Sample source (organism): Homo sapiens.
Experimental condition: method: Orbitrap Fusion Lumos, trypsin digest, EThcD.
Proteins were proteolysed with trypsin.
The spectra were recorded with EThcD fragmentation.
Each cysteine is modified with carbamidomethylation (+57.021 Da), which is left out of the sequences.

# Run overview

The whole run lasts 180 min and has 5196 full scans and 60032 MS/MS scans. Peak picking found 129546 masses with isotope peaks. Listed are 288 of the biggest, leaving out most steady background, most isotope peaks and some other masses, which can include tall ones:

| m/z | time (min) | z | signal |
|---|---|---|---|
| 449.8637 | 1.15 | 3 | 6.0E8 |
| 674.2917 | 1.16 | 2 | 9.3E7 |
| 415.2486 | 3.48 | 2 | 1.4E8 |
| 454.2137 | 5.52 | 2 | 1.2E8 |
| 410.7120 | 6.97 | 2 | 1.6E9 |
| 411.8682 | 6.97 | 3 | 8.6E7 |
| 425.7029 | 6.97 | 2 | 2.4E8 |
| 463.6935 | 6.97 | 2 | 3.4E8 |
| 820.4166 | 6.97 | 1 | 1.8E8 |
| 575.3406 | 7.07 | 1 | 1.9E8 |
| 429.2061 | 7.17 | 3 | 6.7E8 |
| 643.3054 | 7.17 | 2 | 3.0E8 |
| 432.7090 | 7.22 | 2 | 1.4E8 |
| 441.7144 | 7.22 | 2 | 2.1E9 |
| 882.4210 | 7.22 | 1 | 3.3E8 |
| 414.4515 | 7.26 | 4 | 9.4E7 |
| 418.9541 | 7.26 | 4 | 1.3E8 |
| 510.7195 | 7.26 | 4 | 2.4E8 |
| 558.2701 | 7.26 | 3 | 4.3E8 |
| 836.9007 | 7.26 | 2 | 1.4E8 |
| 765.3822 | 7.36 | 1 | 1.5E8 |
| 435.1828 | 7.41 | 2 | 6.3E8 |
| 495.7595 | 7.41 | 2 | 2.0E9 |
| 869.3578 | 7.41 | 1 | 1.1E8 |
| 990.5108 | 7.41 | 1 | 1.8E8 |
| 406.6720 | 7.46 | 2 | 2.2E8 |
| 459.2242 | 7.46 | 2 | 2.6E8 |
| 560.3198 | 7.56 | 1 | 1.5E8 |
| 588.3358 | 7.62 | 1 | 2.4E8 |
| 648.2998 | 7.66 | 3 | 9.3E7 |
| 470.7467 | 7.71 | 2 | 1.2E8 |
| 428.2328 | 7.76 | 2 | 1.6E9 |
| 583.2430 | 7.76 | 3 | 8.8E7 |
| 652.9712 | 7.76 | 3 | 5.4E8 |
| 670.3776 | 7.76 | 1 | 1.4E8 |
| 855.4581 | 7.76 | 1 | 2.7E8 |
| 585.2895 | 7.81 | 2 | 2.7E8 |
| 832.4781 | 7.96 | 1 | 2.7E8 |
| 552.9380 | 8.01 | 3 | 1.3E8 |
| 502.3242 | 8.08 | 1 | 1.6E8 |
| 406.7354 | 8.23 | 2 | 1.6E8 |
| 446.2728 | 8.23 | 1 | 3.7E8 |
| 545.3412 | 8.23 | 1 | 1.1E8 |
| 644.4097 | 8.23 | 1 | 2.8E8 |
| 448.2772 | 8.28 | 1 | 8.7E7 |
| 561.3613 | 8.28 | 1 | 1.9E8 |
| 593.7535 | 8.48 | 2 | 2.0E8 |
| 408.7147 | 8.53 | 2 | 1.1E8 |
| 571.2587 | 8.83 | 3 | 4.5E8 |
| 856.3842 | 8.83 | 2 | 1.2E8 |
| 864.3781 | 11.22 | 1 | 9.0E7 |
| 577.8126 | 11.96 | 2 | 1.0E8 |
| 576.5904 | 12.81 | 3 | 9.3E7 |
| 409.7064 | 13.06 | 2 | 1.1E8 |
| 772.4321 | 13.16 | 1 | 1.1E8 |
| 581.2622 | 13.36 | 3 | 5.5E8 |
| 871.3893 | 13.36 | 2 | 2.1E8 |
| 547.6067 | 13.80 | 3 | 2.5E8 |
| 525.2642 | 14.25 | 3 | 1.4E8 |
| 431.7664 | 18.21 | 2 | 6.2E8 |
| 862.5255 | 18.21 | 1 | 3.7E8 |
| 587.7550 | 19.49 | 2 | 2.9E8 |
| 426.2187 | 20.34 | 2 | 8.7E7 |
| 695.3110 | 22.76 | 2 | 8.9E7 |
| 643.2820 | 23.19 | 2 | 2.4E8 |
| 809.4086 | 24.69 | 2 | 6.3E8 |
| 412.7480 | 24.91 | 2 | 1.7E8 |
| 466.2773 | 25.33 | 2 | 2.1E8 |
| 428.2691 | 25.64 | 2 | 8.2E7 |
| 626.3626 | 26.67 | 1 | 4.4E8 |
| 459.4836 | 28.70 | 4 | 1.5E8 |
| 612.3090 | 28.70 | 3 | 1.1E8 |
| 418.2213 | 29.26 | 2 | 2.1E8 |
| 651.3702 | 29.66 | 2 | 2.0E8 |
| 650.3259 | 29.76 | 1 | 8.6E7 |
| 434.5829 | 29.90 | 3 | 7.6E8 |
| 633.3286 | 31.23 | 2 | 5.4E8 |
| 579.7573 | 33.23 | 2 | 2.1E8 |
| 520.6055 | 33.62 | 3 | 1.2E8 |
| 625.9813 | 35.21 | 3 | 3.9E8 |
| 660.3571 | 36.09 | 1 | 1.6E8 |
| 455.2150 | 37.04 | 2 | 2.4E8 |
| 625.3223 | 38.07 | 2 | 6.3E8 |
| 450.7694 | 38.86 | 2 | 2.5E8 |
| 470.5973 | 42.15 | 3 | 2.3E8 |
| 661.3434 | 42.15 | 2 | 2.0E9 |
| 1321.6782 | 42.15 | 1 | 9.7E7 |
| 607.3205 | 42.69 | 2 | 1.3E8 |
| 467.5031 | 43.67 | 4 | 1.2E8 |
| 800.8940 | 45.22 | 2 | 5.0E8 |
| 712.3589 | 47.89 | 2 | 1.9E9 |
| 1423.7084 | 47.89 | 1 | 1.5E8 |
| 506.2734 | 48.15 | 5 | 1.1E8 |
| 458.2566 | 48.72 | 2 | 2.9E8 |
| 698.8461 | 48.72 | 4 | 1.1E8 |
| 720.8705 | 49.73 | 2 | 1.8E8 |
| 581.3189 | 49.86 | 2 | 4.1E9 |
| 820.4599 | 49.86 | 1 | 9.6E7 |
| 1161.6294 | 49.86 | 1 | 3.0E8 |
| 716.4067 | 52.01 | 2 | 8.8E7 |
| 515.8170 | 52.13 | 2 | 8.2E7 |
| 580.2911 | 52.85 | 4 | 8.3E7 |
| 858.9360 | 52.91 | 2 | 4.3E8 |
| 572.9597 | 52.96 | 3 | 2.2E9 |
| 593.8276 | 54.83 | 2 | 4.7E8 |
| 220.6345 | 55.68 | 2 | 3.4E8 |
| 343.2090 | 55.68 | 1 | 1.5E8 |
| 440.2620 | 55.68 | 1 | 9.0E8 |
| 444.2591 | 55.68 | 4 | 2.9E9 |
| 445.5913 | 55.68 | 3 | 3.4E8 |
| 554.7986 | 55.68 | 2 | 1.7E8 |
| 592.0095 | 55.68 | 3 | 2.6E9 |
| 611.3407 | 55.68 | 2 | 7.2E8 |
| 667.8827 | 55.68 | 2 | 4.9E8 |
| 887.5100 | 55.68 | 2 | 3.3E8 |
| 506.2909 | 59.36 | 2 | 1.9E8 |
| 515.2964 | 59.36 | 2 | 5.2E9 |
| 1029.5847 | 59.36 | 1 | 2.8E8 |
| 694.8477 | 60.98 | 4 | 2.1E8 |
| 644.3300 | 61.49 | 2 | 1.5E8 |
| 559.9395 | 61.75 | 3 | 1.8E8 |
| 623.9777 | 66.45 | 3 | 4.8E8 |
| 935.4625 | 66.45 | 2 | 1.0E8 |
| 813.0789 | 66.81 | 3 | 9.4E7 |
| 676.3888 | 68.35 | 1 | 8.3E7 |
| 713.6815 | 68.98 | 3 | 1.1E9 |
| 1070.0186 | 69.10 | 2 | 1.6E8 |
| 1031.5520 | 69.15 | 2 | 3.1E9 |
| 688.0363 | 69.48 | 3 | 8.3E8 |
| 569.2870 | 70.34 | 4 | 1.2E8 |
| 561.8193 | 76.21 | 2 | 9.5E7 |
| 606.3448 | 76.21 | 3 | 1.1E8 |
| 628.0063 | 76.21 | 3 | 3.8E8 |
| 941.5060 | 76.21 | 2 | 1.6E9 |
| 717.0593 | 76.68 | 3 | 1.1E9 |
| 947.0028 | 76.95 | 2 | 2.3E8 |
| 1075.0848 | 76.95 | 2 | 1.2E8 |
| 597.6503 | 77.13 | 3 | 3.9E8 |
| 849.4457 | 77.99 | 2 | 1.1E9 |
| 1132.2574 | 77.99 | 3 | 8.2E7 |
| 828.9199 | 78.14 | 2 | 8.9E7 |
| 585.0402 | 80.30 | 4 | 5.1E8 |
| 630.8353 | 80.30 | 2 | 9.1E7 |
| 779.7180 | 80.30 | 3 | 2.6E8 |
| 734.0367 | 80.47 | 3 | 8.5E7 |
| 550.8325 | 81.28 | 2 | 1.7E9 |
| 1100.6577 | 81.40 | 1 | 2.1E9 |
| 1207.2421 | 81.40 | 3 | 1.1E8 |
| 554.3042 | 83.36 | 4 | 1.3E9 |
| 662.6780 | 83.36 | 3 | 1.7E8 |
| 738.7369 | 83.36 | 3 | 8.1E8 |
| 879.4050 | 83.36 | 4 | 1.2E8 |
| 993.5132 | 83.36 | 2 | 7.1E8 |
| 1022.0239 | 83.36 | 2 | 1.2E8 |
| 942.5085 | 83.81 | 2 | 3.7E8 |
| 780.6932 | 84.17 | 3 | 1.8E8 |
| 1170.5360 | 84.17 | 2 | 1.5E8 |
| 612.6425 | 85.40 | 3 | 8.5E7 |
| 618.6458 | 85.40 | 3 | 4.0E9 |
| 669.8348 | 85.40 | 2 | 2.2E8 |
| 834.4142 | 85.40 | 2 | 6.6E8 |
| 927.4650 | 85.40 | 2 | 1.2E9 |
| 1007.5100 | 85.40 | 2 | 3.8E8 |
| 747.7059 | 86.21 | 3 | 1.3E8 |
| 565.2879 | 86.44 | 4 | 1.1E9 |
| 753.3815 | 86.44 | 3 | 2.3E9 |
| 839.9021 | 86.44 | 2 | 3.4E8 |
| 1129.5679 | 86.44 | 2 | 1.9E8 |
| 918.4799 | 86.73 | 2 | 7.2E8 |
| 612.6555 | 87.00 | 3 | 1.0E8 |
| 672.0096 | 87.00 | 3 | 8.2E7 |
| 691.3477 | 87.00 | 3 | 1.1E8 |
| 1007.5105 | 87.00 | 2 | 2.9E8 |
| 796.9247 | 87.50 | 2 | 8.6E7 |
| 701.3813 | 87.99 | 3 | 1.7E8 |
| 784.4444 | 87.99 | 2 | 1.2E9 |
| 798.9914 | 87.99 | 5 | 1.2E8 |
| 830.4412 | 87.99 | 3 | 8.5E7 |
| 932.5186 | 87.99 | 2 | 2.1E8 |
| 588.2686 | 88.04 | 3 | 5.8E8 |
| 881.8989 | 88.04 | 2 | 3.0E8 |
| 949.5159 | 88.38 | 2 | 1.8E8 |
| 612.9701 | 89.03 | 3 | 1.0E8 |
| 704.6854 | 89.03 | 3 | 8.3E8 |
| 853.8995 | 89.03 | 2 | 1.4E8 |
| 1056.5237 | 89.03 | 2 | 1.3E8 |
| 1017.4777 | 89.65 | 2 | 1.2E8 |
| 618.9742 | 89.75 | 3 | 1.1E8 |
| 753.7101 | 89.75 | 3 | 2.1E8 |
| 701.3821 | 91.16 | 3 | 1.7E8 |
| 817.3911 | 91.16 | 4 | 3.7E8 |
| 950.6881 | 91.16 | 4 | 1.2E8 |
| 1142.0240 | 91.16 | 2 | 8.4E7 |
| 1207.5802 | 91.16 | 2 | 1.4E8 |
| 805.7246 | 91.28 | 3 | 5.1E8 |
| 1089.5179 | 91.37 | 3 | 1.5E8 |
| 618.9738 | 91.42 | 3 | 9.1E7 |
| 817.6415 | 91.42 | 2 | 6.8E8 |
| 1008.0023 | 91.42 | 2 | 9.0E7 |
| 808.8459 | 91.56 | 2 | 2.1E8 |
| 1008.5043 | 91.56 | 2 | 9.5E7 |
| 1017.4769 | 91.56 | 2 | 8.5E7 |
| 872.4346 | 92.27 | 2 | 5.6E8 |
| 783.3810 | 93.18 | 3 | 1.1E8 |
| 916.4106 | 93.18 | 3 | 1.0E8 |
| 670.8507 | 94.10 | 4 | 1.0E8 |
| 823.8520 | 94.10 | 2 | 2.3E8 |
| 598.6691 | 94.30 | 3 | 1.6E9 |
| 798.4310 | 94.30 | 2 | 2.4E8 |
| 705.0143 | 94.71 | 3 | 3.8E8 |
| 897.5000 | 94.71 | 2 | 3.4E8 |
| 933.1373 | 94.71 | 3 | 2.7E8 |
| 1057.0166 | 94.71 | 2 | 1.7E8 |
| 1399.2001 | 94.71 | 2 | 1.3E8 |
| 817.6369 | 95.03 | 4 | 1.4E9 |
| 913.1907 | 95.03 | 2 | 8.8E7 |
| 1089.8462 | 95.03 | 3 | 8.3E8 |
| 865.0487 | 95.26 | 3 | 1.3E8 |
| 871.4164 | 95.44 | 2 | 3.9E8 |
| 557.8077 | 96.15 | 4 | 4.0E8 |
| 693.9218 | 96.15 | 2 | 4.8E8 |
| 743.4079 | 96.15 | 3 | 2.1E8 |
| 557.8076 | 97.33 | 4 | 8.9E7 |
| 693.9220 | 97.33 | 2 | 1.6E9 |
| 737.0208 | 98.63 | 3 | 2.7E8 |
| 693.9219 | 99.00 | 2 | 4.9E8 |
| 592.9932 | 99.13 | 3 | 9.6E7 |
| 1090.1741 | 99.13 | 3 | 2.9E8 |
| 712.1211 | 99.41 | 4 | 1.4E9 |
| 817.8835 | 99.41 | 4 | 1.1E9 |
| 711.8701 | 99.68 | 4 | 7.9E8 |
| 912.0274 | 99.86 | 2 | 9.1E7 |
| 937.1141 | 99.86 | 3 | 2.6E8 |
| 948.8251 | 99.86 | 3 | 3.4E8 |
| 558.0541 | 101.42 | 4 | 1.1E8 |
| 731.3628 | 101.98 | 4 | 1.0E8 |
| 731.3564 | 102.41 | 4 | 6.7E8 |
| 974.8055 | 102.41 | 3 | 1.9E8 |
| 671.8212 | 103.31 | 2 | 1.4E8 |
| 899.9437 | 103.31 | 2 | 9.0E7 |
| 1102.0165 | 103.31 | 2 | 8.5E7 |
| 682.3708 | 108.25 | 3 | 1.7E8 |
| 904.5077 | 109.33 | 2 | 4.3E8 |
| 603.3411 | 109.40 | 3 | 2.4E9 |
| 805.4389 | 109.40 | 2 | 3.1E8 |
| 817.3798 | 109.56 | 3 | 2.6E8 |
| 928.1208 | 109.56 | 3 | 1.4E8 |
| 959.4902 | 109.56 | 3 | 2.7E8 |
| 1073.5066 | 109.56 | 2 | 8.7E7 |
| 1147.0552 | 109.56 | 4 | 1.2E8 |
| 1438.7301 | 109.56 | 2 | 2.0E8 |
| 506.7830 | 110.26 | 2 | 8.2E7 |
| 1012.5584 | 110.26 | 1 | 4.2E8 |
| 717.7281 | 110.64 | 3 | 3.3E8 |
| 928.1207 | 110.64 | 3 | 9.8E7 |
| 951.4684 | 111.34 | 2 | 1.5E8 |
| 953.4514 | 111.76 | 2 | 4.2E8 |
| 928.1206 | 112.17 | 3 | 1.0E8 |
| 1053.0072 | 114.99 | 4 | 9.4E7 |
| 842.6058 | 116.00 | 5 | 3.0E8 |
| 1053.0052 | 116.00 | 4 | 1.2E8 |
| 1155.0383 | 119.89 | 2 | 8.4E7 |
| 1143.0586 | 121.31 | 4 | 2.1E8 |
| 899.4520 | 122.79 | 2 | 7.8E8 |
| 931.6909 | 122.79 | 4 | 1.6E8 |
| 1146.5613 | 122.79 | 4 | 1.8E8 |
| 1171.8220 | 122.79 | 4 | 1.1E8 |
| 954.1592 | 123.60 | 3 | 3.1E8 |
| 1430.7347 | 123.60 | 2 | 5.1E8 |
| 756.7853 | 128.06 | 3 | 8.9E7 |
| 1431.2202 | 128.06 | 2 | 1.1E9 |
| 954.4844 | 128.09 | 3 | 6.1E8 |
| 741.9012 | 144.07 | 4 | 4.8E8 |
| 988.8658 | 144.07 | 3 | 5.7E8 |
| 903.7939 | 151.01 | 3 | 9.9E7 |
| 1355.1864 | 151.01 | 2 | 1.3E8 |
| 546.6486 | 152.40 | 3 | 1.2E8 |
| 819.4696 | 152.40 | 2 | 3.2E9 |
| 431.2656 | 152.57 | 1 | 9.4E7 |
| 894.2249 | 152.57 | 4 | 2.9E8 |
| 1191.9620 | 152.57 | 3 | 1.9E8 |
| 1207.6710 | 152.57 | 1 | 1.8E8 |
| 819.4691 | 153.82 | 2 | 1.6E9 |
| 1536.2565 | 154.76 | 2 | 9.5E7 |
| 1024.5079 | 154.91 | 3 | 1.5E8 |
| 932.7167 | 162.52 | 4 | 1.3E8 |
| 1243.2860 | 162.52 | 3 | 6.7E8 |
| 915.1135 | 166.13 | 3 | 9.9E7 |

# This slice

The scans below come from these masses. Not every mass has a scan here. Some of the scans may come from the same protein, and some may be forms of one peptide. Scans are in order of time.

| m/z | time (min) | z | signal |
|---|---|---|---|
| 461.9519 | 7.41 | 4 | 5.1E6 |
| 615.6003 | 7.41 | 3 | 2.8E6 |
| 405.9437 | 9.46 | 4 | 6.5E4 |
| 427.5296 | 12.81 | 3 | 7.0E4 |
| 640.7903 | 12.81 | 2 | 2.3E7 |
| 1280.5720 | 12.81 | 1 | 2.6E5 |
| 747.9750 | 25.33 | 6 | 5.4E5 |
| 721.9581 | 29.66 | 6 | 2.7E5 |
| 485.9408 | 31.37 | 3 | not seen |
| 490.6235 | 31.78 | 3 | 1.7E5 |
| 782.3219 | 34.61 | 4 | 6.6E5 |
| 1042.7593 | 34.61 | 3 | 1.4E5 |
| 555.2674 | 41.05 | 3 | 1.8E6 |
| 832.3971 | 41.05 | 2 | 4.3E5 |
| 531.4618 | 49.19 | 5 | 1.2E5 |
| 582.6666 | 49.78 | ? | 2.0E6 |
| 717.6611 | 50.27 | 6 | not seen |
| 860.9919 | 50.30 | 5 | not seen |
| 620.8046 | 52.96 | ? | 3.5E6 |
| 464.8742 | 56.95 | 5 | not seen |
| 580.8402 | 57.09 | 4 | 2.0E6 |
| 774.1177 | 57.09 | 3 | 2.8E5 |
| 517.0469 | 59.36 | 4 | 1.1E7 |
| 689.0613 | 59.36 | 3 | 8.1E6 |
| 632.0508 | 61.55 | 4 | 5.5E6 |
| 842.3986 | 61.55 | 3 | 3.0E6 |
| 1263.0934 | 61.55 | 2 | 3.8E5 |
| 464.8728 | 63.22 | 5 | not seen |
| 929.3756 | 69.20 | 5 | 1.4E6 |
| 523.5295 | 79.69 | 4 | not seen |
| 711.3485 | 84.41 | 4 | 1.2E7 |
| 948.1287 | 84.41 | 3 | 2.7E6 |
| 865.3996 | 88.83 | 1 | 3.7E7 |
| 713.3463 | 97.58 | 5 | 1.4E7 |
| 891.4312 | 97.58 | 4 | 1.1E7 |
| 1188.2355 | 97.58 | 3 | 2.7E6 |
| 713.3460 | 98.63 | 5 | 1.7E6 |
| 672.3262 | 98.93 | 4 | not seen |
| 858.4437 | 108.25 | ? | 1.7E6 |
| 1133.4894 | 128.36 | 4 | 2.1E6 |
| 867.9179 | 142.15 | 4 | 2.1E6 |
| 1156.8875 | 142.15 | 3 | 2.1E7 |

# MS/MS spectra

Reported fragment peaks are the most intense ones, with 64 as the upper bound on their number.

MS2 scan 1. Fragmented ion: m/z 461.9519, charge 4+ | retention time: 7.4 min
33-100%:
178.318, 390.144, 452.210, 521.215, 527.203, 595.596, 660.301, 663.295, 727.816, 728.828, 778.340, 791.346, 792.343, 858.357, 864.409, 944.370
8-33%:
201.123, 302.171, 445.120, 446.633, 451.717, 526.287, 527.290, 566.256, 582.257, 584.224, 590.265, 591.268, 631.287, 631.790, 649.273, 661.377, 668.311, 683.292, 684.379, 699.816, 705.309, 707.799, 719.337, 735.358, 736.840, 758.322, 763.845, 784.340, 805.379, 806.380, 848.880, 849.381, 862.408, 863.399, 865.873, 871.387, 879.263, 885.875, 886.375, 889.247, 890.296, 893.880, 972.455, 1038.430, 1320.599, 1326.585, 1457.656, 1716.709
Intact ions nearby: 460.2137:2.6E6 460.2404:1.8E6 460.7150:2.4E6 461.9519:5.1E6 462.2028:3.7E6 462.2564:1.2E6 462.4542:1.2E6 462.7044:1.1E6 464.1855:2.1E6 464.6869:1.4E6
Peptide call: DPCHGVTCRPQETCK - 0.99
Assigned peaks: [(201.123, "int. VT"), (390.144, "c3"), (451.717, "z7++"), (521.215, "z4"), (527.203, "c4"), (582.257, "z9++"), (584.224, "c5"), (590.265, "y9++"), (631.287, "y10-NH3++"), (631.790, "z10++"), (649.273, "z5"), (660.301, "z11++"), (663.295, "c11++"), (668.311, "y11++"), (683.292, "c6"), (727.816, "c12++"), (728.828, "z12++"), (736.840, "y12++"), (778.340, "c13++"), (784.340, "c7"), (858.357, "c14++"), (944.370, "c8"), (1320.599, "z11+H"), (1457.656, "z12+H")]

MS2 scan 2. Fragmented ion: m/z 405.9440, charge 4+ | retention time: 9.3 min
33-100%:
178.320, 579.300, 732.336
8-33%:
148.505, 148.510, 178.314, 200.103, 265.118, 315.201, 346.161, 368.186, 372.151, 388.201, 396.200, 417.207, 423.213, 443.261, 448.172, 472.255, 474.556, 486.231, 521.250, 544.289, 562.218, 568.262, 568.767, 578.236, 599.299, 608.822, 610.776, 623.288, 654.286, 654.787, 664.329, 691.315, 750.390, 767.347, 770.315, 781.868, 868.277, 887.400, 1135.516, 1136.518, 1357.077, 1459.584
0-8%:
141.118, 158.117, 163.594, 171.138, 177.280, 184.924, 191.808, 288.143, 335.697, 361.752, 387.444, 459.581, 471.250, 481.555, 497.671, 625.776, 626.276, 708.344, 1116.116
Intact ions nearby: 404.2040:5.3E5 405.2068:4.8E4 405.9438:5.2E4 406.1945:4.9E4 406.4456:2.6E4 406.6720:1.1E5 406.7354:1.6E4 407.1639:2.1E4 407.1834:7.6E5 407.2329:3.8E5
Peptide call: AQGDPHYTTFDGRR - 0.99
Assigned peaks: [(200.103, "b2"), (315.201, "z2"), (368.186, "z6++"), (372.151, "b4"), (417.207, "y10+++"), (474.556, "y12+++"), (486.231, "c5"), (568.262, "c10++"), (568.767, "z9++"), (623.288, "c6"), (625.776, "c11++"), (626.276, "c11++ 13C"), (654.286, "c12++"), (654.787, "c12++ 13C"), (732.336, "c13++"), (767.347, "z13++"), (887.400, "c8"), (1135.516, "c10"), (1136.518, "c10 13C")]

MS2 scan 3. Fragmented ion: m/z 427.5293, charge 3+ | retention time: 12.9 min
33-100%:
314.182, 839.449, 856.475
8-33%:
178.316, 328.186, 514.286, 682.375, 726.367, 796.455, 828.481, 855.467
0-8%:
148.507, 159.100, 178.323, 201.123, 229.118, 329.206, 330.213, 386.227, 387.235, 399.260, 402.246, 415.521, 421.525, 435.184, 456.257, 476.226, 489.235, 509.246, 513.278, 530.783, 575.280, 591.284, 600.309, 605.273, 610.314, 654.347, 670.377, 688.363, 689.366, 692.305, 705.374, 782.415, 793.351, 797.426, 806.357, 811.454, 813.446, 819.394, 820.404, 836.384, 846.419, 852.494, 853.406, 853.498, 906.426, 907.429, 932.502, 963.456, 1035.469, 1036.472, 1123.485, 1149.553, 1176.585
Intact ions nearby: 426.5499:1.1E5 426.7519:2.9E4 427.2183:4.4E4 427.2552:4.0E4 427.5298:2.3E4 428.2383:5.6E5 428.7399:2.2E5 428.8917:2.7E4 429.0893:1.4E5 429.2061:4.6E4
Peptide call: AGCVAESTAVCR - 0.90
Assigned peaks: [(159.100, "z1"), (421.525, "precursor-H2O+++"), (476.226, "c5"), (489.235, "z4"), (605.273, "c6"), (692.305, "c7"), (793.351, "c8"), (806.357, "z7"), (963.456, "c10"), (1123.485, "c11")]

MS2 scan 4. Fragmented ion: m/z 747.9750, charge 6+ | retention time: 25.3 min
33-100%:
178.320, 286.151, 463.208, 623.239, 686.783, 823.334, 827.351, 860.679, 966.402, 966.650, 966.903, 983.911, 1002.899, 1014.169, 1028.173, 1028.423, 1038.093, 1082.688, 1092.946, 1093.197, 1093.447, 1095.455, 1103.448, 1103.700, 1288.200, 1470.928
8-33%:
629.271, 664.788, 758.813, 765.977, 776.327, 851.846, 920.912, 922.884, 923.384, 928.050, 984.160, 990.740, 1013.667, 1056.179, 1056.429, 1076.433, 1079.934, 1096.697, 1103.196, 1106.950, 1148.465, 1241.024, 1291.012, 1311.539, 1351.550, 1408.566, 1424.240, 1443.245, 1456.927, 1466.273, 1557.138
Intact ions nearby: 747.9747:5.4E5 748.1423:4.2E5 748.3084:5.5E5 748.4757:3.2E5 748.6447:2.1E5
Peptide call: RCECGPGGHVTCQEGAACGPHEECRLEDGVQACHATGCGR - 0.90
Assigned peaks: [(463.208, "c3"), (623.239, "c4"), (629.271, "z12++"), (686.783, "z13++"), (758.813, "c13++"), (765.977, "c21+++"), (823.334, "c14++"), (827.351, "z22+++"), (851.846, "c15++"), (922.884, "c17++"), (923.384, "c17++ 13C"), (928.050, "z25+++"), (1002.899, "c18++"), (1028.423, "c9"), (1038.093, "y28+++"), (1076.433, "c28+++"), (1079.934, "c20++"), (1148.465, "c21++")]

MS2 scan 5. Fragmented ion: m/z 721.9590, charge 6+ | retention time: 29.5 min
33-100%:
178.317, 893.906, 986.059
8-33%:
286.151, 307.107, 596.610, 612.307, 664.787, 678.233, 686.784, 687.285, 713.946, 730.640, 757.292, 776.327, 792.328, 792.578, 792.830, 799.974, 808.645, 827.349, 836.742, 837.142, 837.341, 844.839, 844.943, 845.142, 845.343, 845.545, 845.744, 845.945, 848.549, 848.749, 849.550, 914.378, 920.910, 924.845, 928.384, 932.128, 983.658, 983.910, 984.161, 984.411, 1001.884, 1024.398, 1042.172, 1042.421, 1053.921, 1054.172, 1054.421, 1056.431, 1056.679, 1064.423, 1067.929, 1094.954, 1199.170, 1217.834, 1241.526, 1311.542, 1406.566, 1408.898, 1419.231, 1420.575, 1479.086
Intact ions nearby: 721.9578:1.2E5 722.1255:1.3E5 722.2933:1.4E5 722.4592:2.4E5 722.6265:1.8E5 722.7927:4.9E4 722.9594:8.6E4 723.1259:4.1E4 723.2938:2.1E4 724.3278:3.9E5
Compared with scan 4, the neutral mass is about 156.10 Da lighter. Shared peaks include that scan's z13++ and z22+++. Moved by the same mass, divided by the ion's charge: scan 4's c3 to 307.107 (c2 here), c17++ to 844.839 (c16++ here), c18++ to 924.845 (c17++ here), c20++ to 1001.884 (c19++ here), c21+++ to 713.946 (c20+++ here).
Peptide call: CECGPGGHVTCQEGAACGPHEECRLEDGVQACHATGCGR - 0.90
Assigned peaks: [(307.107, "c2"), (678.233, "c6"), (686.784, "z13++"), (687.285, "z18+++"), (713.946, "c20+++"), (799.974, "c22+++"), (827.349, "z22+++"), (844.839, "c16++"), (893.906, "y16++"), (924.845, "c17++"), (986.059, "c26+++"), (1001.884, "c19++"), (1024.398, "c27+++"), (1094.954, "z19++")]

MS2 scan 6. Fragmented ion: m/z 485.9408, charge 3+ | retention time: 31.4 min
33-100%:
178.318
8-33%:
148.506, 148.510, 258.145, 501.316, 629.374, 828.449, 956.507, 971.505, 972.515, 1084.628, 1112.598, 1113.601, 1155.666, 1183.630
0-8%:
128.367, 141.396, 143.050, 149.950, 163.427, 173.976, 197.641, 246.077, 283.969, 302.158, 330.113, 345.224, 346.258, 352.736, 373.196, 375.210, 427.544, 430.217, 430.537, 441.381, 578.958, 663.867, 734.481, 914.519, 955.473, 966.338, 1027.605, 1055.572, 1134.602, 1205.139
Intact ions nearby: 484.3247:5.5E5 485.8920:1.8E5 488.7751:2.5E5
Peptide call: QKAGVQVWLGANGK - 0.99
Assigned peaks: [(302.158, "z3"), (345.224, "c3"), (373.196, "z4"), (430.217, "z5"), (501.316, "c5"), (629.374, "c6"), (663.867, "c13++"), (828.449, "z8"), (914.519, "c8"), (956.507, "z9"), (1027.605, "c9"), (1055.572, "z10"), (1084.628, "c10"), (1112.598, "z11"), (1113.601, "z11+H"), (1155.666, "c11"), (1183.630, "z12")]

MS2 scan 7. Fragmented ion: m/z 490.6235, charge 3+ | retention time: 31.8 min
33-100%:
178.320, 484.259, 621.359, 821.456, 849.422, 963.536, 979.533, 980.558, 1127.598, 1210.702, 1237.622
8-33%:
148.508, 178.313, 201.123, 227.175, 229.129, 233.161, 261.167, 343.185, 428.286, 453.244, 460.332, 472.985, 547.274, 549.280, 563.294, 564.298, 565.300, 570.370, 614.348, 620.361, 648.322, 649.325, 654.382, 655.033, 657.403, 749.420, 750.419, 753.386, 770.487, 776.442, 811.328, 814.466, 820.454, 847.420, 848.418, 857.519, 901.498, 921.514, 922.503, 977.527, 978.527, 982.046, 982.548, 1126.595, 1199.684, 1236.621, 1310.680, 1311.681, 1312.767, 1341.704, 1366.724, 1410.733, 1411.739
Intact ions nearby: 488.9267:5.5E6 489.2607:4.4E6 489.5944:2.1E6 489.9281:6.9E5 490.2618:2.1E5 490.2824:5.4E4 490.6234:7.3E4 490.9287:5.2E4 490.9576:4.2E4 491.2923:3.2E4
Peptide call: SRLPVSLSEGRLR - 0.99
Assigned peaks: [(261.167, "c2"), (428.286, "z3"), (570.370, "c5"), (614.348, "z5"), (657.403, "c6"), (770.487, "c7"), (814.466, "z7"), (857.519, "c8"), (901.498, "z8"), (1199.684, "c11"), (1210.702, "z11"), (1312.767, "c12")]

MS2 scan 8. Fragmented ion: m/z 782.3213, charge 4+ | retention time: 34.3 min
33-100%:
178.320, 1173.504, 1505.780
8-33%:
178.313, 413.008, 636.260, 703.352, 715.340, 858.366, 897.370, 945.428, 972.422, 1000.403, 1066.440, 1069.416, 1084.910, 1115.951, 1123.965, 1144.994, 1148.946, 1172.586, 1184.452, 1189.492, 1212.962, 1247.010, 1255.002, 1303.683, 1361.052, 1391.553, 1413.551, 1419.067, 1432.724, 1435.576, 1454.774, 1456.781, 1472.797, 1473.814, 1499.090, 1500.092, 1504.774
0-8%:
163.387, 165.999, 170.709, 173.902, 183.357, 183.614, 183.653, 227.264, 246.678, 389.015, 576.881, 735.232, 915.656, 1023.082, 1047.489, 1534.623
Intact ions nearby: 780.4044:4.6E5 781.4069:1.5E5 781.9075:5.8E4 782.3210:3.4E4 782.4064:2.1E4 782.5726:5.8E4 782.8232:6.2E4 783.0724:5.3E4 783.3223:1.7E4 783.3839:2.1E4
Peptide call: LCGACGNFDGDQTNDWHDSQEKPAM(+15.99)EK - 0.90
Assigned peaks: [(636.260, "c6"), (703.352, "z6"), (897.370, "c8"), (972.422, "z16++"), (1047.489, "z9"), (1066.440, "y18++"), (1069.416, "c10"), (1115.951, "z19++"), (1123.965, "y19++"), (1184.452, "c11"), (1189.492, "z20++"), (1212.962, "c21++"), (1361.052, "c24++"), (1413.551, "c13"), (1419.067, "z25++"), (1499.090, "c26++")]

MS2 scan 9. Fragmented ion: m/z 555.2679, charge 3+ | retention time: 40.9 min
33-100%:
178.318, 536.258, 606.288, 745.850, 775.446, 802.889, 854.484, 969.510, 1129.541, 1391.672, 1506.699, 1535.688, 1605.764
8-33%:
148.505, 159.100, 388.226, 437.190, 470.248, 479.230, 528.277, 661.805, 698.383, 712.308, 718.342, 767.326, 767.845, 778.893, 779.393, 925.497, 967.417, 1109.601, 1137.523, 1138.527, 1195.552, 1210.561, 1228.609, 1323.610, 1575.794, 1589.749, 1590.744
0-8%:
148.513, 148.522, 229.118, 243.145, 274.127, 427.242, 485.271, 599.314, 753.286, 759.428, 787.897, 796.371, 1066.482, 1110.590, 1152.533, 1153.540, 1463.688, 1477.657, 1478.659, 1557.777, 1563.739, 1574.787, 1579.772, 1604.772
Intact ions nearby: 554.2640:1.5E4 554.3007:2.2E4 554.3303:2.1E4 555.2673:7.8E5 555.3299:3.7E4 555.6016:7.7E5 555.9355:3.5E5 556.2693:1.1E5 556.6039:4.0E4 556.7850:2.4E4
Peptide call: LDPQGAVRDCVYDR - 0.99
Assigned peaks: [(159.100, "z1"), (229.118, "b2"), (274.127, "z2"), (437.190, "z3"), (470.248, "c4-H"), (479.230, "y12+++"), (528.277, "c5"), (536.258, "z4"), (599.314, "c6"), (661.805, "z11++"), (698.383, "c7"), (712.308, "y5"), (718.342, "y12++"), (767.845, "z13++"), (854.484, "c8"), (967.417, "z7"), (969.510, "c9"), (1066.482, "z8"), (1129.541, "c10"), (1137.523, "z9"), (1138.527, "z9+H"), (1153.540, "y9"), (1195.552, "z10+H"), (1210.561, "y10"), (1228.609, "c11"), (1323.610, "z11+H"), (1391.672, "c12"), (1506.699, "c13"), (1535.688, "z13+H")]

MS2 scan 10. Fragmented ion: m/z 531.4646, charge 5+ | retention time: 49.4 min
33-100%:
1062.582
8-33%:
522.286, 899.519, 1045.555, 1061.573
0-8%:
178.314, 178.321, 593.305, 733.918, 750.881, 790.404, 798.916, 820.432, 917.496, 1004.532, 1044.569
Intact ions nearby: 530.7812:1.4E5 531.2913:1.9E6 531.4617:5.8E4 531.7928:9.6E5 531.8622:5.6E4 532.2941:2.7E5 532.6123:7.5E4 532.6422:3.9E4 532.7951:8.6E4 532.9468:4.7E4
Peptide call: KYQKEEFCGLLSSPTGPLSSCHK - 0.60
Assigned peaks: [(750.881, "c12++")]

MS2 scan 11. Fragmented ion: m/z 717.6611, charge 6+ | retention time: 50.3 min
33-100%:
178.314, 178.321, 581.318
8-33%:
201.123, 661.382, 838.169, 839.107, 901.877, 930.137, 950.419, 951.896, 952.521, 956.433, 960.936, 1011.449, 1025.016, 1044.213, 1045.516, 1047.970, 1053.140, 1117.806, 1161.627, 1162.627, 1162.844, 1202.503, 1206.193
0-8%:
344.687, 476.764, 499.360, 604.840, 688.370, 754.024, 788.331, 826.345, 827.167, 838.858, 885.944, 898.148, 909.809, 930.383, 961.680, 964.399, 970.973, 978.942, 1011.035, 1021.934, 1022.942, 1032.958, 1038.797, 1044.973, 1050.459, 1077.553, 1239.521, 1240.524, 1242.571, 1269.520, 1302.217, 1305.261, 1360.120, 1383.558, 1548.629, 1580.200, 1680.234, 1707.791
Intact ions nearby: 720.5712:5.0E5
Peptide call: VAVIVSNDHAGKLCGACGNFDGDQTNDWHDSQEKPAMEK - 0.60
Assigned peaks: [(476.764, "c9++"), (499.360, "c5"), (604.840, "c12++"), (661.382, "c13++"), (688.370, "z6+H"), (754.024, "c22+++"), (952.521, "c9"), (970.973, "c19++"), (1021.934, "z17++"), (1162.844, "c32+++"), (1239.521, "z33+++")]

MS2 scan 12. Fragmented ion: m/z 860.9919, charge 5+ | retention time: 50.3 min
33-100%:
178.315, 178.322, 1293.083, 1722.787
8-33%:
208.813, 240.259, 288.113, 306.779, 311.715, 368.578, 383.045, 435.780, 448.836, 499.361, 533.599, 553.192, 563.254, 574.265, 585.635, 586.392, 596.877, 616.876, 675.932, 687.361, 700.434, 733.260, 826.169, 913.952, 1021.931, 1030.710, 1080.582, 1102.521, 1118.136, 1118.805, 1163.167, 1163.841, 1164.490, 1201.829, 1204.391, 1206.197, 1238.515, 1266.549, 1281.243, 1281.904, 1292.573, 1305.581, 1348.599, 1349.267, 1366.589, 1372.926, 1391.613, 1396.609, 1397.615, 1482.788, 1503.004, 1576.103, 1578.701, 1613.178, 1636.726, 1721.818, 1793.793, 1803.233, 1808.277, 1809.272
Peptide call: VAVIVSNDHAGKLCGACGNFDGDQTNDWHDSQEKPAMEK - 0.60
Assigned peaks: [(499.361, "c5"), (586.392, "c6"), (687.361, "z6"), (700.434, "c7"), (913.952, "c18++"), (1021.931, "z17++"), (1080.582, "c11"), (1163.167, "z31+++"), (1238.515, "z21++"), (1578.701, "c29++"), (1808.277, "c33++")]

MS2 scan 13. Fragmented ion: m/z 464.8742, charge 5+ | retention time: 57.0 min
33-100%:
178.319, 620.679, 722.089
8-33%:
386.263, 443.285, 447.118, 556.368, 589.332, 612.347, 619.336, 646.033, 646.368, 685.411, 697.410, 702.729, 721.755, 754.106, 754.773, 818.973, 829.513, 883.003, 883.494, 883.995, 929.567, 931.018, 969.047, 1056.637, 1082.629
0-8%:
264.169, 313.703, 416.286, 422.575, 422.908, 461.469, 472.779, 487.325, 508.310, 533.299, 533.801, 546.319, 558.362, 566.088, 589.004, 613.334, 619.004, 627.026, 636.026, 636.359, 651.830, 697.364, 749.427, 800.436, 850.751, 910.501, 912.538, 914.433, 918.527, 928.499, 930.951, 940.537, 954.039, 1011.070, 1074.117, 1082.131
Peptide call: VVTVAALGTNISIHKDEIGKVR - 0.99
Assigned peaks: [(386.263, "z3"), (416.286, "c4"), (422.575, "z11+++"), (422.908, "z11+++ 13C"), (443.285, "z4"), (461.469, "precursor-NH3^5"), (472.779, "y8++"), (487.325, "c5"), (533.299, "z9++"), (533.801, "z9++ 13C"), (546.319, "c16+++"), (556.368, "z5"), (558.362, "c6"), (589.332, "c17+++"), (612.347, "z17+++"), (627.026, "c18+++"), (636.026, "z18+++"), (636.359, "z18+++ 13C"), (646.033, "c19+++"), (646.368, "c19+++ 13C"), (685.411, "z6"), (697.410, "c14++"), (702.729, "z20+++"), (721.755, "c21+++"), (722.089, "c21+++ 13C"), (800.436, "z7"), (818.973, "c16++"), (829.513, "c9"), (883.494, "c17++"), (883.995, "c17++ 13C"), (1011.070, "y19++"), (1056.637, "c11"), (1082.131, "c21++"), (1082.629, "c21++ 13C")]

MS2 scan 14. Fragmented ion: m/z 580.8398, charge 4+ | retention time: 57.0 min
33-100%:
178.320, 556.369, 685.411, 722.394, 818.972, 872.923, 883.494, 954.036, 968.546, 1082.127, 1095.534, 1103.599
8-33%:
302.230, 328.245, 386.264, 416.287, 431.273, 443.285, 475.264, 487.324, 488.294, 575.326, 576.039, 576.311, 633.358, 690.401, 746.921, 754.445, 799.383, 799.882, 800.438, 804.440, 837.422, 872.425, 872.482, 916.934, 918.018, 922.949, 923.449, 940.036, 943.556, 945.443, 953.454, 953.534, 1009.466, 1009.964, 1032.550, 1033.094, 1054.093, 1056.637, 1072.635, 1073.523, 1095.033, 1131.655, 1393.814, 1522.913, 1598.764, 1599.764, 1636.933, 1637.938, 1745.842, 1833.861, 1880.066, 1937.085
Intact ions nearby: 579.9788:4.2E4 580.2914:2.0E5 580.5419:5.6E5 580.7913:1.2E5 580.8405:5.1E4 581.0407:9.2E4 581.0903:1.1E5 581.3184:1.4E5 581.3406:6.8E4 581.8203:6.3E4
Same neutral mass as scan 13, at another charge and at about the same time. Shared peaks include that scan's c16++, c17++, c21++, z3, z4, z5, z6 and z7.
Peptide call: VVTVAALGTNISIHKDEIGKVR - 0.99
Assigned peaks: [(386.264, "z3"), (416.287, "c4"), (443.285, "z4"), (487.324, "c5"), (556.369, "z5"), (633.358, "z11++"), (685.411, "z6"), (746.921, "z13++"), (800.438, "z7"), (818.972, "c16++"), (883.494, "c17++"), (918.018, "z17++"), (940.036, "c18++"), (943.556, "c10"), (953.534, "z18++"), (954.036, "z18++ 13C"), (968.546, "c19++"), (1056.637, "c11"), (1082.127, "c21++"), (1393.814, "c14"), (1636.933, "c16"), (1637.938, "c16 13C")]

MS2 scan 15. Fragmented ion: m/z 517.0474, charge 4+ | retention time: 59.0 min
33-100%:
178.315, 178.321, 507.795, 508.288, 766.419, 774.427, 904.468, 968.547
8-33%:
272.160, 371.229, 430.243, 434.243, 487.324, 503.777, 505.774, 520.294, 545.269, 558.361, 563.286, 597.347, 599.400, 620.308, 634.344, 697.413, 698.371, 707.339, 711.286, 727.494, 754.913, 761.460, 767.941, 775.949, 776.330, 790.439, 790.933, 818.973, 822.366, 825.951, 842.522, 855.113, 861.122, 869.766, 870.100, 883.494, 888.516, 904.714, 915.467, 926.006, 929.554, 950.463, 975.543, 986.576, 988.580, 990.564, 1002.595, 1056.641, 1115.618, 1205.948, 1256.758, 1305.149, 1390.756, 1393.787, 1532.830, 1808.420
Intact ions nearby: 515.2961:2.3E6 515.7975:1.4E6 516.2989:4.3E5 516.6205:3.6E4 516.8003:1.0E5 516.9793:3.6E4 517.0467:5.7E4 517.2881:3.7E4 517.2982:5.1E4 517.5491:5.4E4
Relative to scan 14, this peptide measures about 255.17 Da lighter. The peaks in common include scan 14's c5, c11, c16++ and c19++. Shifted by that mass, divided by the ion's charge: that scan's z6 to 430.243 (z4 here), z7 to 545.269 (z5 here), z11++ to 505.774 (z9++ here), z17++ to 790.439 (z15++ here), z18++ to 825.951 (z16++ here).
Peptide call: VVTVAALGTNISIHKDEIGK - 0.99
Assigned peaks: [(272.160, "int. TVA"), (371.229, "int. VTVA"), (430.243, "z4"), (487.324, "c5"), (505.774, "z9++"), (545.269, "z5"), (558.361, "c6"), (697.413, "c14++"), (698.371, "z13++"), (754.913, "z14++"), (761.460, "c15++"), (790.439, "z15++"), (818.973, "c16++"), (825.951, "z16++"), (883.494, "y17++"), (926.006, "z18++"), (968.547, "c19++"), (975.543, "z19++"), (1056.641, "c11"), (1256.758, "c13")]

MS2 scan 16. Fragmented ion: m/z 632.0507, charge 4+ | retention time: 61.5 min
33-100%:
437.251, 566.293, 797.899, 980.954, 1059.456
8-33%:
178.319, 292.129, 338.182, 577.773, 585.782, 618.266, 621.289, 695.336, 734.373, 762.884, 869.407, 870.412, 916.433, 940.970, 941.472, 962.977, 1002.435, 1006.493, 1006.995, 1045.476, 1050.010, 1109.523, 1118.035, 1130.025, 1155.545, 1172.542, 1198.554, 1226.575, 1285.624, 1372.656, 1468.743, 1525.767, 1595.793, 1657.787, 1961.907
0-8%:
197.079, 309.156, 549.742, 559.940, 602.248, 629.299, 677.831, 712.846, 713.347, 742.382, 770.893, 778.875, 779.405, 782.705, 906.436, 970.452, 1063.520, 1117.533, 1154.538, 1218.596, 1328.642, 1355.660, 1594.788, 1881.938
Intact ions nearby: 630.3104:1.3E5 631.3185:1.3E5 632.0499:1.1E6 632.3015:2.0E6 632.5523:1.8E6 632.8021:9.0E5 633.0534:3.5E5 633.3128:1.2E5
Peptide call: YQKEEFCGLLSSPTGPLSSCHK - 0.99
Assigned peaks: [(292.129, "b2"), (309.156, "c2"), (437.251, "c3"), (566.293, "c4"), (577.773, "z11++"), (585.782, "y11++"), (602.248, "z5"), (618.266, "y5"), (621.289, "z12++"), (629.299, "y12++"), (677.831, "z13++"), (695.336, "c5"), (734.373, "z14++"), (742.382, "y14++"), (762.884, "z15++"), (770.893, "y15++"), (778.875, "c13++"), (782.705, "z21+++"), (869.407, "z8"), (870.412, "z8+H"), (906.436, "c16++"), (916.433, "z17++"), (962.977, "c17++"), (970.452, "z9"), (980.954, "z18++"), (1002.435, "c7"), (1006.493, "c18++"), (1006.995, "c18++ 13C"), (1045.476, "z19++"), (1050.010, "c19++"), (1059.456, "c8"), (1109.523, "z20++"), (1117.533, "y20++"), (1118.035, "y20++ 13C"), (1130.025, "c20++"), (1154.538, "z11"), (1155.545, "z11+H"), (1172.542, "c9"), (1198.554, "c21++"), (1285.624, "c10"), (1355.660, "z13+H"), (1372.656, "c11"), (1468.743, "z14+H"), (1525.767, "z15+H"), (1657.787, "c14"), (1961.907, "z18+H")]

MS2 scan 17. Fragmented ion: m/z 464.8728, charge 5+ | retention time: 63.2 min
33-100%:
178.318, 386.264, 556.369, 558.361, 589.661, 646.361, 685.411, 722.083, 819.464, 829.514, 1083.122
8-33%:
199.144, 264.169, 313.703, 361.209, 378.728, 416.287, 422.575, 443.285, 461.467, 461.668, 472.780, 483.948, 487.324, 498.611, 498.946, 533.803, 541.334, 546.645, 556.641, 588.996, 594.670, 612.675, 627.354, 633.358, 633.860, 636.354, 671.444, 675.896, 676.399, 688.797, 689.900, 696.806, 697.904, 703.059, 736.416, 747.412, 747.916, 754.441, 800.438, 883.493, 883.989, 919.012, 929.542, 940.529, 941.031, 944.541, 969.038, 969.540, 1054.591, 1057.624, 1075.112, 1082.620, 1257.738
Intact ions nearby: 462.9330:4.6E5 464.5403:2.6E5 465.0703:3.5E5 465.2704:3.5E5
The same neutral mass as scan 14, at another charge, but 6 min later. Shared peaks include scan 14's c5, c17++, z3, z4, z5, z6, z7 and z11++.
Peptide call: VVTVAALGTNISIHKDEIGKVR - 0.99
Assigned peaks: [(199.144, "b2"), (361.209, "y9+++"), (386.264, "z3"), (416.287, "c4"), (422.575, "z11+++"), (443.285, "z4"), (461.467, "precursor-NH3^5"), (461.668, "precursor-NH3^5 13C"), (472.780, "y8++"), (487.324, "c5"), (541.334, "b6"), (556.369, "z5"), (558.361, "c6"), (633.358, "z11++"), (671.444, "c7"), (685.411, "z6"), (689.900, "z12++"), (697.904, "y12++"), (800.438, "z7"), (829.514, "c9"), (883.493, "c17++"), (883.989, "c17++ 13C"), (929.542, "z8+H")]

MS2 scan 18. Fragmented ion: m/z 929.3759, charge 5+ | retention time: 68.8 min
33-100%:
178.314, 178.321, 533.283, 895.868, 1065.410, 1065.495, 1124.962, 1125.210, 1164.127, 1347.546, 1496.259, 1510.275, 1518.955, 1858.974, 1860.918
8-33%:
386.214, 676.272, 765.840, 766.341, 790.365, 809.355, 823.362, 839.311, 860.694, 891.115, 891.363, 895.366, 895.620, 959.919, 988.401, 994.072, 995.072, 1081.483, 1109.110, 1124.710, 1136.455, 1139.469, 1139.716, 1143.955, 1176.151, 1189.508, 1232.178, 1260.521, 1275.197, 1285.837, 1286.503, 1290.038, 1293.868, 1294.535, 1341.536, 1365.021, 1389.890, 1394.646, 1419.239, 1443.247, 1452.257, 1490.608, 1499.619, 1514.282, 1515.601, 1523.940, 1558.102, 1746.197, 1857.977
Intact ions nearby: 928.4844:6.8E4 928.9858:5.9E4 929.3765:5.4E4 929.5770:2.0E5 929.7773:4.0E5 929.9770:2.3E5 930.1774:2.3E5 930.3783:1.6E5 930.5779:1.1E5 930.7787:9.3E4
Peptide call: RPDFCPFQCPAHSHYELCGDSCPGSCPSLSAPEGCESACR - 0.90
Assigned peaks: [(386.214, "c3"), (533.283, "c4"), (765.840, "c12++"), (766.341, "c12++ 13C"), (790.365, "c6"), (809.355, "c13++"), (839.311, "y7"), (988.401, "b25+++"), (994.072, "c25+++"), (1065.410, "y9"), (1065.495, "c8"), (1136.455, "y10"), (1290.038, "c21++"), (1389.890, "c36+++"), (1490.608, "c25++"), (1496.259, "y39+++")]

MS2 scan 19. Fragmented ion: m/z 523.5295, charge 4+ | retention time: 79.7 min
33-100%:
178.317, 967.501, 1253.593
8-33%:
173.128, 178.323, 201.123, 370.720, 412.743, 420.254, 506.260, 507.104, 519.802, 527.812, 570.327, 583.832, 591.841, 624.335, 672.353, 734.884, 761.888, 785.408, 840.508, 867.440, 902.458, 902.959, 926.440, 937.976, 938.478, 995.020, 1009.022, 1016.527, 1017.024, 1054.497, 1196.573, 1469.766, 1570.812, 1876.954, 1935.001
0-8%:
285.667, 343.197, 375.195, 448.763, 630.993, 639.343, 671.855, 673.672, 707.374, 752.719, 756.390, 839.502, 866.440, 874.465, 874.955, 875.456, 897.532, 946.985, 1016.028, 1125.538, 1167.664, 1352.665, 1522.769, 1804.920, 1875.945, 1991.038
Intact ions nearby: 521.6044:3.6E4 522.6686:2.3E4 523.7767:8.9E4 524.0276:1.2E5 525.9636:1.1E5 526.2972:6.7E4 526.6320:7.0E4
Peptide call: SLAAYTAACQAAGVAVKPWR - 0.90
Assigned peaks: [(173.128, "a2"), (201.123, "b2"), (285.667, "z4++"), (343.197, "b4"), (370.720, "z6++"), (420.254, "z7++"), (448.763, "z8++"), (506.260, "b5"), (519.802, "z10++"), (527.812, "y10++"), (570.327, "z4"), (583.832, "z11++"), (591.841, "y11++"), (624.335, "c6"), (630.993, "y18+++"), (671.855, "y12++"), (672.353, "y12++ 13C"), (707.374, "y13++"), (734.884, "z14++"), (785.408, "z15++"), (839.502, "z7"), (840.508, "z7+H"), (866.440, "y16-NH3++"), (874.465, "c18++"), (874.955, "y16++"), (875.456, "y16++ 13C"), (897.532, "z8+H"), (902.458, "z17++"), (902.959, "z17++ 13C"), (926.440, "c9"), (937.976, "z18++"), (938.478, "z18++ 13C"), (967.501, "c19++"), (1054.497, "c10"), (1125.538, "c11"), (1167.664, "z11+H"), (1196.573, "c12"), (1253.593, "c13"), (1352.665, "c14"), (1469.766, "z14+H"), (1522.769, "c16"), (1570.812, "z15+H"), (1804.920, "z17+H"), (1875.945, "z18+H"), (1876.954, "z18+H 13C")]

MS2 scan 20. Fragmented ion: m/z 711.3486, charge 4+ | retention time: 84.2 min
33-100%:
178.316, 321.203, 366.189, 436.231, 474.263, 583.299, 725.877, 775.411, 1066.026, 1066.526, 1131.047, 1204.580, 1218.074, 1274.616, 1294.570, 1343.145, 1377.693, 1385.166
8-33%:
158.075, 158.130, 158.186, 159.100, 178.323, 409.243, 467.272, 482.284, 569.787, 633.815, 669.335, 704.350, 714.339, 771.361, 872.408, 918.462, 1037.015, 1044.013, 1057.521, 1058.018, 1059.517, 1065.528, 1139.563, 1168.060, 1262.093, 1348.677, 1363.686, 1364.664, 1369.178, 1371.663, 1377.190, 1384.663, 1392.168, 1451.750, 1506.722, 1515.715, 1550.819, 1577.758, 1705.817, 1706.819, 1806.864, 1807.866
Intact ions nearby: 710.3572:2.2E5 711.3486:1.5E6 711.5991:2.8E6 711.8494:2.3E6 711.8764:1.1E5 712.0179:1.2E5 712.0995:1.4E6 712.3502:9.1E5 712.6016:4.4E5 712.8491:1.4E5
Peptide call: RFDFMGTCVYVLAQTCGTRPGLHR - 0.99
Assigned peaks: [(159.100, "z1"), (321.203, "c2"), (409.243, "z3"), (436.231, "c3"), (467.272, "z4+H"), (482.284, "y4"), (569.787, "z10++"), (583.299, "c4"), (633.815, "z11++"), (669.335, "z12++"), (714.339, "c5"), (725.877, "z13++"), (771.361, "c6"), (775.411, "z14++"), (872.408, "c7"), (1037.015, "z18++"), (1065.528, "z19++"), (1066.026, "z19++ 13C"), (1066.526, "z19++ 13C2"), (1131.047, "z20++"), (1204.580, "z21++"), (1218.074, "c21++"), (1262.093, "z22++"), (1274.616, "c22++"), (1294.570, "c10"), (1343.145, "c23++"), (1451.750, "z13+H"), (1506.722, "c12"), (1550.819, "z14+H"), (1577.758, "c13"), (1705.817, "c14"), (1706.819, "c14 13C"), (1806.864, "c15"), (1807.866, "c15 13C")]

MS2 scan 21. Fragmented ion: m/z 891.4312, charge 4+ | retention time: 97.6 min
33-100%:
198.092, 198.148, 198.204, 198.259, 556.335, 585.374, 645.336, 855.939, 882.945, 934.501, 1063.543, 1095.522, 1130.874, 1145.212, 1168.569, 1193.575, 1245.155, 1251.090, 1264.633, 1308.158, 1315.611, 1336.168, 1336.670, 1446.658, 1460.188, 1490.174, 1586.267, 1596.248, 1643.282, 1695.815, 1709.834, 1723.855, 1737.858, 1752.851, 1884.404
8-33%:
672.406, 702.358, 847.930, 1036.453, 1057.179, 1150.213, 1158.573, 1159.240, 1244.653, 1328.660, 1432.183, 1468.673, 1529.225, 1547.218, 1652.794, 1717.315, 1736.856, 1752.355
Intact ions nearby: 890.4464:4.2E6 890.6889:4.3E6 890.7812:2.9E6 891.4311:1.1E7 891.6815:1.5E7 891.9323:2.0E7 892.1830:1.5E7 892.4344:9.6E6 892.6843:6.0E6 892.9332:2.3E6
Peptide call: VYDLHGSCSYVLAQVCHPKPGDEDFSIVLEK - 0.99
Assigned peaks: [(585.374, "z5"), (645.336, "c5"), (672.406, "z6"), (702.358, "c6"), (847.930, "z15++"), (855.939, "y15++"), (934.501, "z8"), (1036.453, "c9"), (1057.179, "z28+++"), (1063.543, "z9"), (1095.522, "z29+++"), (1145.212, "c30+++"), (1193.575, "c21++"), (1251.090, "c22++"), (1264.633, "z22++"), (1308.158, "z23++"), (1315.611, "c23++"), (1446.658, "c25++"), (1460.188, "z26++"), (1490.174, "c26++"), (1596.248, "c28++"), (1652.794, "c29++"), (1709.834, "c15"), (1717.315, "c30++")]

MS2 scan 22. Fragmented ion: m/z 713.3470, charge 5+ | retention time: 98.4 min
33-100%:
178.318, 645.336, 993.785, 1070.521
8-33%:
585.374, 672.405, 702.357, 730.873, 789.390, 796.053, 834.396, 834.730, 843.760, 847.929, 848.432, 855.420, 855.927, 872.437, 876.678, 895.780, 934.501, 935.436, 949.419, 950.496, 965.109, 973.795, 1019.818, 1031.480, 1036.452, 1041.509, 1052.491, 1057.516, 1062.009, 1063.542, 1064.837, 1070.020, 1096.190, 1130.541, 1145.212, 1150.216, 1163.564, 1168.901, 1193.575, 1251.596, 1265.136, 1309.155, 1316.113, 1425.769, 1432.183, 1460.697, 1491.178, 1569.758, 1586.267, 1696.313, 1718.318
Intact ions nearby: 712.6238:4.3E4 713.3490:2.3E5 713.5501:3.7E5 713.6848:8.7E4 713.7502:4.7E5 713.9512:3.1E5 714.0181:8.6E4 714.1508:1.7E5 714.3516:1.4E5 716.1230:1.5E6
Same neutral mass as scan 21, at another charge. Shared peaks include that scan's c9, c21++, c30+++, z5, z6, z8, z9 and z15++.
Peptide call: VYDLHGSCSYVLAQVCHPKPGDEDFSIVLEK - 0.99
Assigned peaks: [(585.374, "z5"), (645.336, "c5"), (672.405, "z6"), (702.357, "c6"), (730.873, "z13++"), (789.390, "c7"), (796.053, "c21+++"), (834.396, "c22+++"), (834.730, "c22+++ 13C"), (847.929, "z15++"), (848.432, "z15++ 13C"), (855.420, "c15++"), (855.927, "c15++ 13C"), (872.437, "z23+++"), (934.501, "z8"), (935.436, "c16++"), (949.419, "c8"), (973.795, "z26+++"), (993.785, "c26+++"), (1031.480, "c27+++"), (1036.452, "c9"), (1041.509, "z18++"), (1052.491, "c18++"), (1063.542, "z9"), (1145.212, "c30+++"), (1193.575, "c21++")]

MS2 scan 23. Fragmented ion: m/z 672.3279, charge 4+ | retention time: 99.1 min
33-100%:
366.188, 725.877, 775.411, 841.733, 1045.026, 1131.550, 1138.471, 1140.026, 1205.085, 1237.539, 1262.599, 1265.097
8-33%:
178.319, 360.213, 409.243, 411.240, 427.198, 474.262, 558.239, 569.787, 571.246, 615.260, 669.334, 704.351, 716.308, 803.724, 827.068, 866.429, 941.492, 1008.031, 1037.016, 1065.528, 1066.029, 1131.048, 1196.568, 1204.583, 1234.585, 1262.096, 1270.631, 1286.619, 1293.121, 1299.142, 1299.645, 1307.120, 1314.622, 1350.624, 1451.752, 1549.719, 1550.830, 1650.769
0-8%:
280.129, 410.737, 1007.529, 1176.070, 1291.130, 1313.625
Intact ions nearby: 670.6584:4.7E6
Against scan 20, the neutral mass is about 156.08 Da lighter. Recurring here: that scan's z12++, z13++, z14++, z18++, z19++, z20++, z21++ and z22++. Shifted by that mass, divided by the ion's charge: that scan's c10 to 1138.471 (c9 here), c12 to 1350.624 (c11 here), c14 to 1549.719 (c13 here), c15 to 1650.769 (c14 here), c21++ to 1140.026 (c20++ here).
Peptide call: FDFMGTCVYVLAQTCGTRPGLHR - 0.90
Assigned peaks: [(280.129, "c2"), (360.213, "z6++"), (409.243, "z3"), (410.737, "z7++"), (427.198, "c3"), (558.239, "c4"), (569.787, "z10++"), (615.260, "c5"), (669.334, "z12++"), (716.308, "c6"), (725.877, "z13++"), (775.411, "z14++"), (841.733, "z22+++"), (1037.016, "z18++"), (1045.026, "y18++"), (1065.528, "z19++"), (1066.029, "z19++ 13C"), (1131.048, "z20++"), (1131.550, "z20++ 13C"), (1138.471, "c9"), (1140.026, "c20++"), (1196.568, "c21++"), (1204.583, "z21++"), (1205.085, "z21++ 13C"), (1237.539, "c10"), (1262.096, "z22++"), (1265.097, "c22++"), (1350.624, "c11"), (1451.752, "z13+H"), (1549.719, "c13"), (1550.830, "z14+H"), (1650.769, "c14")]

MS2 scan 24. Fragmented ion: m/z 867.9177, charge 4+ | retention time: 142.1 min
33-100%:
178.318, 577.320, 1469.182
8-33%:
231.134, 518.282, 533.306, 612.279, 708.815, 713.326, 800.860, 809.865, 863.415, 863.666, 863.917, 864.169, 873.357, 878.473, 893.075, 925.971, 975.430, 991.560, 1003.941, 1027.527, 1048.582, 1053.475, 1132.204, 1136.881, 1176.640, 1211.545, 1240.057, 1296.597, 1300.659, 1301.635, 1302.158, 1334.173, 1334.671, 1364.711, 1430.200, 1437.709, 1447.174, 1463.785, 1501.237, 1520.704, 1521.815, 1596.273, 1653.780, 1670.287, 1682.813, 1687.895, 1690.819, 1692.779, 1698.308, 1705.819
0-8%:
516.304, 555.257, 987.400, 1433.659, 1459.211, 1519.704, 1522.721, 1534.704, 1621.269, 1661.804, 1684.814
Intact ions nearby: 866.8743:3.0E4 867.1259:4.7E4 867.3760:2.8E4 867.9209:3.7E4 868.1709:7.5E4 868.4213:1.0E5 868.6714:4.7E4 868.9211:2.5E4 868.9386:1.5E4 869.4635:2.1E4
Peptide call: FDFQGTCNYVLATTGCPGVSTQGLTPFTVTTK - 0.99
Assigned peaks: [(231.134, "y2-NH3"), (533.306, "z5"), (555.257, "c4"), (612.279, "c5"), (713.326, "c6"), (863.415, "precursor-H2O++++"), (863.666, "precursor-NH3++++"), (863.917, "precursor-NH3++++ 13C"), (864.169, "precursor-NH3++++ 13C2"), (873.357, "c7"), (878.473, "z8"), (925.971, "y18++"), (987.400, "c8"), (991.560, "z9"), (1048.582, "z10"), (1176.640, "z11"), (1364.711, "z13"), (1433.659, "c12"), (1437.709, "y27++"), (1463.785, "z14"), (1521.815, "z15+H"), (1534.704, "c13"), (1692.779, "c15")]

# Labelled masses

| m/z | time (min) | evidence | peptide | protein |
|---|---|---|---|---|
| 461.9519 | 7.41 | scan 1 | DPCHGVTCRPQETCK | FCGBP |
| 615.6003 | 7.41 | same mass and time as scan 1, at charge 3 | DPCHGVTCRPQETCK | FCGBP |
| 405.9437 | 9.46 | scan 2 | AQGDPHYTTFDGRR | FCGBP |
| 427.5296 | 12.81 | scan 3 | AGCVAESTAVCR | FCGBP |
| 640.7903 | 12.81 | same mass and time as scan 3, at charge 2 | AGCVAESTAVCR | FCGBP |
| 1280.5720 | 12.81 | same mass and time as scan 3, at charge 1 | AGCVAESTAVCR | FCGBP |
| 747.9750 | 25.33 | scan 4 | RCECGPGGHVTCQEGAACGPHEECRLEDGVQACHATGCGR | FCGBP |
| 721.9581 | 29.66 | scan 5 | CECGPGGHVTCQEGAACGPHEECRLEDGVQACHATGCGR | FCGBP |
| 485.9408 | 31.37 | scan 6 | QKAGVQVWLGANGK | FCGBP |
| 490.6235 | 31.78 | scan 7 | SRLPVSLSEGRLR | FCGBP |
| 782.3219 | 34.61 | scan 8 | LCGACGNFDGDQTNDWHDSQEKPAM(+15.99)EK | FCGBP |
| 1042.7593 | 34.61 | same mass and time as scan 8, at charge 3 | LCGACGNFDGDQTNDWHDSQEKPAM(+15.99)EK | FCGBP |
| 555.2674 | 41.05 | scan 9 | LDPQGAVRDCVYDR | FCGBP |
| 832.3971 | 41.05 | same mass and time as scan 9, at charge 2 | LDPQGAVRDCVYDR | FCGBP |
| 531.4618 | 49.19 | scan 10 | KYQKEEFCGLLSSPTGPLSSCHK (uncertain) | FCGBP, if the peptide is right |
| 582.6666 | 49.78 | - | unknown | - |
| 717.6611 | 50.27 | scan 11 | VAVIVSNDHAGKLCGACGNFDGDQTNDWHDSQEKPAMEK (uncertain) | FCGBP, if the peptide is right |
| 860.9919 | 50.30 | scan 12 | VAVIVSNDHAGKLCGACGNFDGDQTNDWHDSQEKPAMEK (uncertain) | FCGBP, if the peptide is right |
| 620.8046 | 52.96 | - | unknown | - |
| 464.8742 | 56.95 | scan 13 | VVTVAALGTNISIHKDEIGKVR | FCGBP |
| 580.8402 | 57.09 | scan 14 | VVTVAALGTNISIHKDEIGKVR | FCGBP |
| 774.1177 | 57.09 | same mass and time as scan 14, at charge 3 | VVTVAALGTNISIHKDEIGKVR | FCGBP |
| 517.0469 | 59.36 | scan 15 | VVTVAALGTNISIHKDEIGK | FCGBP |
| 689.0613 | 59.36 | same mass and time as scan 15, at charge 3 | VVTVAALGTNISIHKDEIGK | FCGBP |
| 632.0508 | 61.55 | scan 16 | YQKEEFCGLLSSPTGPLSSCHK | FCGBP |
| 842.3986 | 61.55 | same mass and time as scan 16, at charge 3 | YQKEEFCGLLSSPTGPLSSCHK | FCGBP |
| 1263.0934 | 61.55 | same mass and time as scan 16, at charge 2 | YQKEEFCGLLSSPTGPLSSCHK | FCGBP |
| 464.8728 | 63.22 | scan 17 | VVTVAALGTNISIHKDEIGKVR | FCGBP |
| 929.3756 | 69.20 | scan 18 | RPDFCPFQCPAHSHYELCGDSCPGSCPSLSAPEGCESACR | FCGBP |
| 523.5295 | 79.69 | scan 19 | SLAAYTAACQAAGVAVKPWR | FCGBP |
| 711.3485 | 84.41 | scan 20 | RFDFMGTCVYVLAQTCGTRPGLHR | FCGBP |
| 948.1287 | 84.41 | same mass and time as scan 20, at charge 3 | RFDFMGTCVYVLAQTCGTRPGLHR | FCGBP |
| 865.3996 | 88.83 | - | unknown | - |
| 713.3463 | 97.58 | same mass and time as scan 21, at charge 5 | VYDLHGSCSYVLAQVCHPKPGDEDFSIVLEK | FCGBP |
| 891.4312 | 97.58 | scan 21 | VYDLHGSCSYVLAQVCHPKPGDEDFSIVLEK | FCGBP |
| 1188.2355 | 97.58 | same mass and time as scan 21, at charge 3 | VYDLHGSCSYVLAQVCHPKPGDEDFSIVLEK | FCGBP |
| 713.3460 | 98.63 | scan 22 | VYDLHGSCSYVLAQVCHPKPGDEDFSIVLEK | FCGBP |
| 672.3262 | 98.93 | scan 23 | FDFMGTCVYVLAQTCGTRPGLHR | FCGBP |
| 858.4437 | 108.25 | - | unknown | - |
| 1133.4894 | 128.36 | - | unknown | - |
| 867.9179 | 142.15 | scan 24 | FDFQGTCNYVLATTGCPGVSTQGLTPFTVTTK | FCGBP |
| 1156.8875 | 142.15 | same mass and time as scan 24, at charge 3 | FDFQGTCNYVLATTGCPGVSTQGLTPFTVTTK | FCGBP |

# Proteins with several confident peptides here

- Scans 1, 2, 3, 4, 5, 6, 7, 8, 9, 13, 14, 15, 16, 17, 18, 19, 20, 21, 22, 23 and 24: 18 peptides of IgGFc-binding protein (FCGBP, Q9Y6R7). These scans cover residues 462-487, 557-569, 1082-1095, 1267-1290, 1455-1476, 1643-1657, 1689-1720, 1734-1755, 2329-2368, 4816-4855, 4871-4901, 5093-5112, 5342-5355 and 5368-5394 of its 5405 residues. Scans 10, 11 and 12 may belong here too.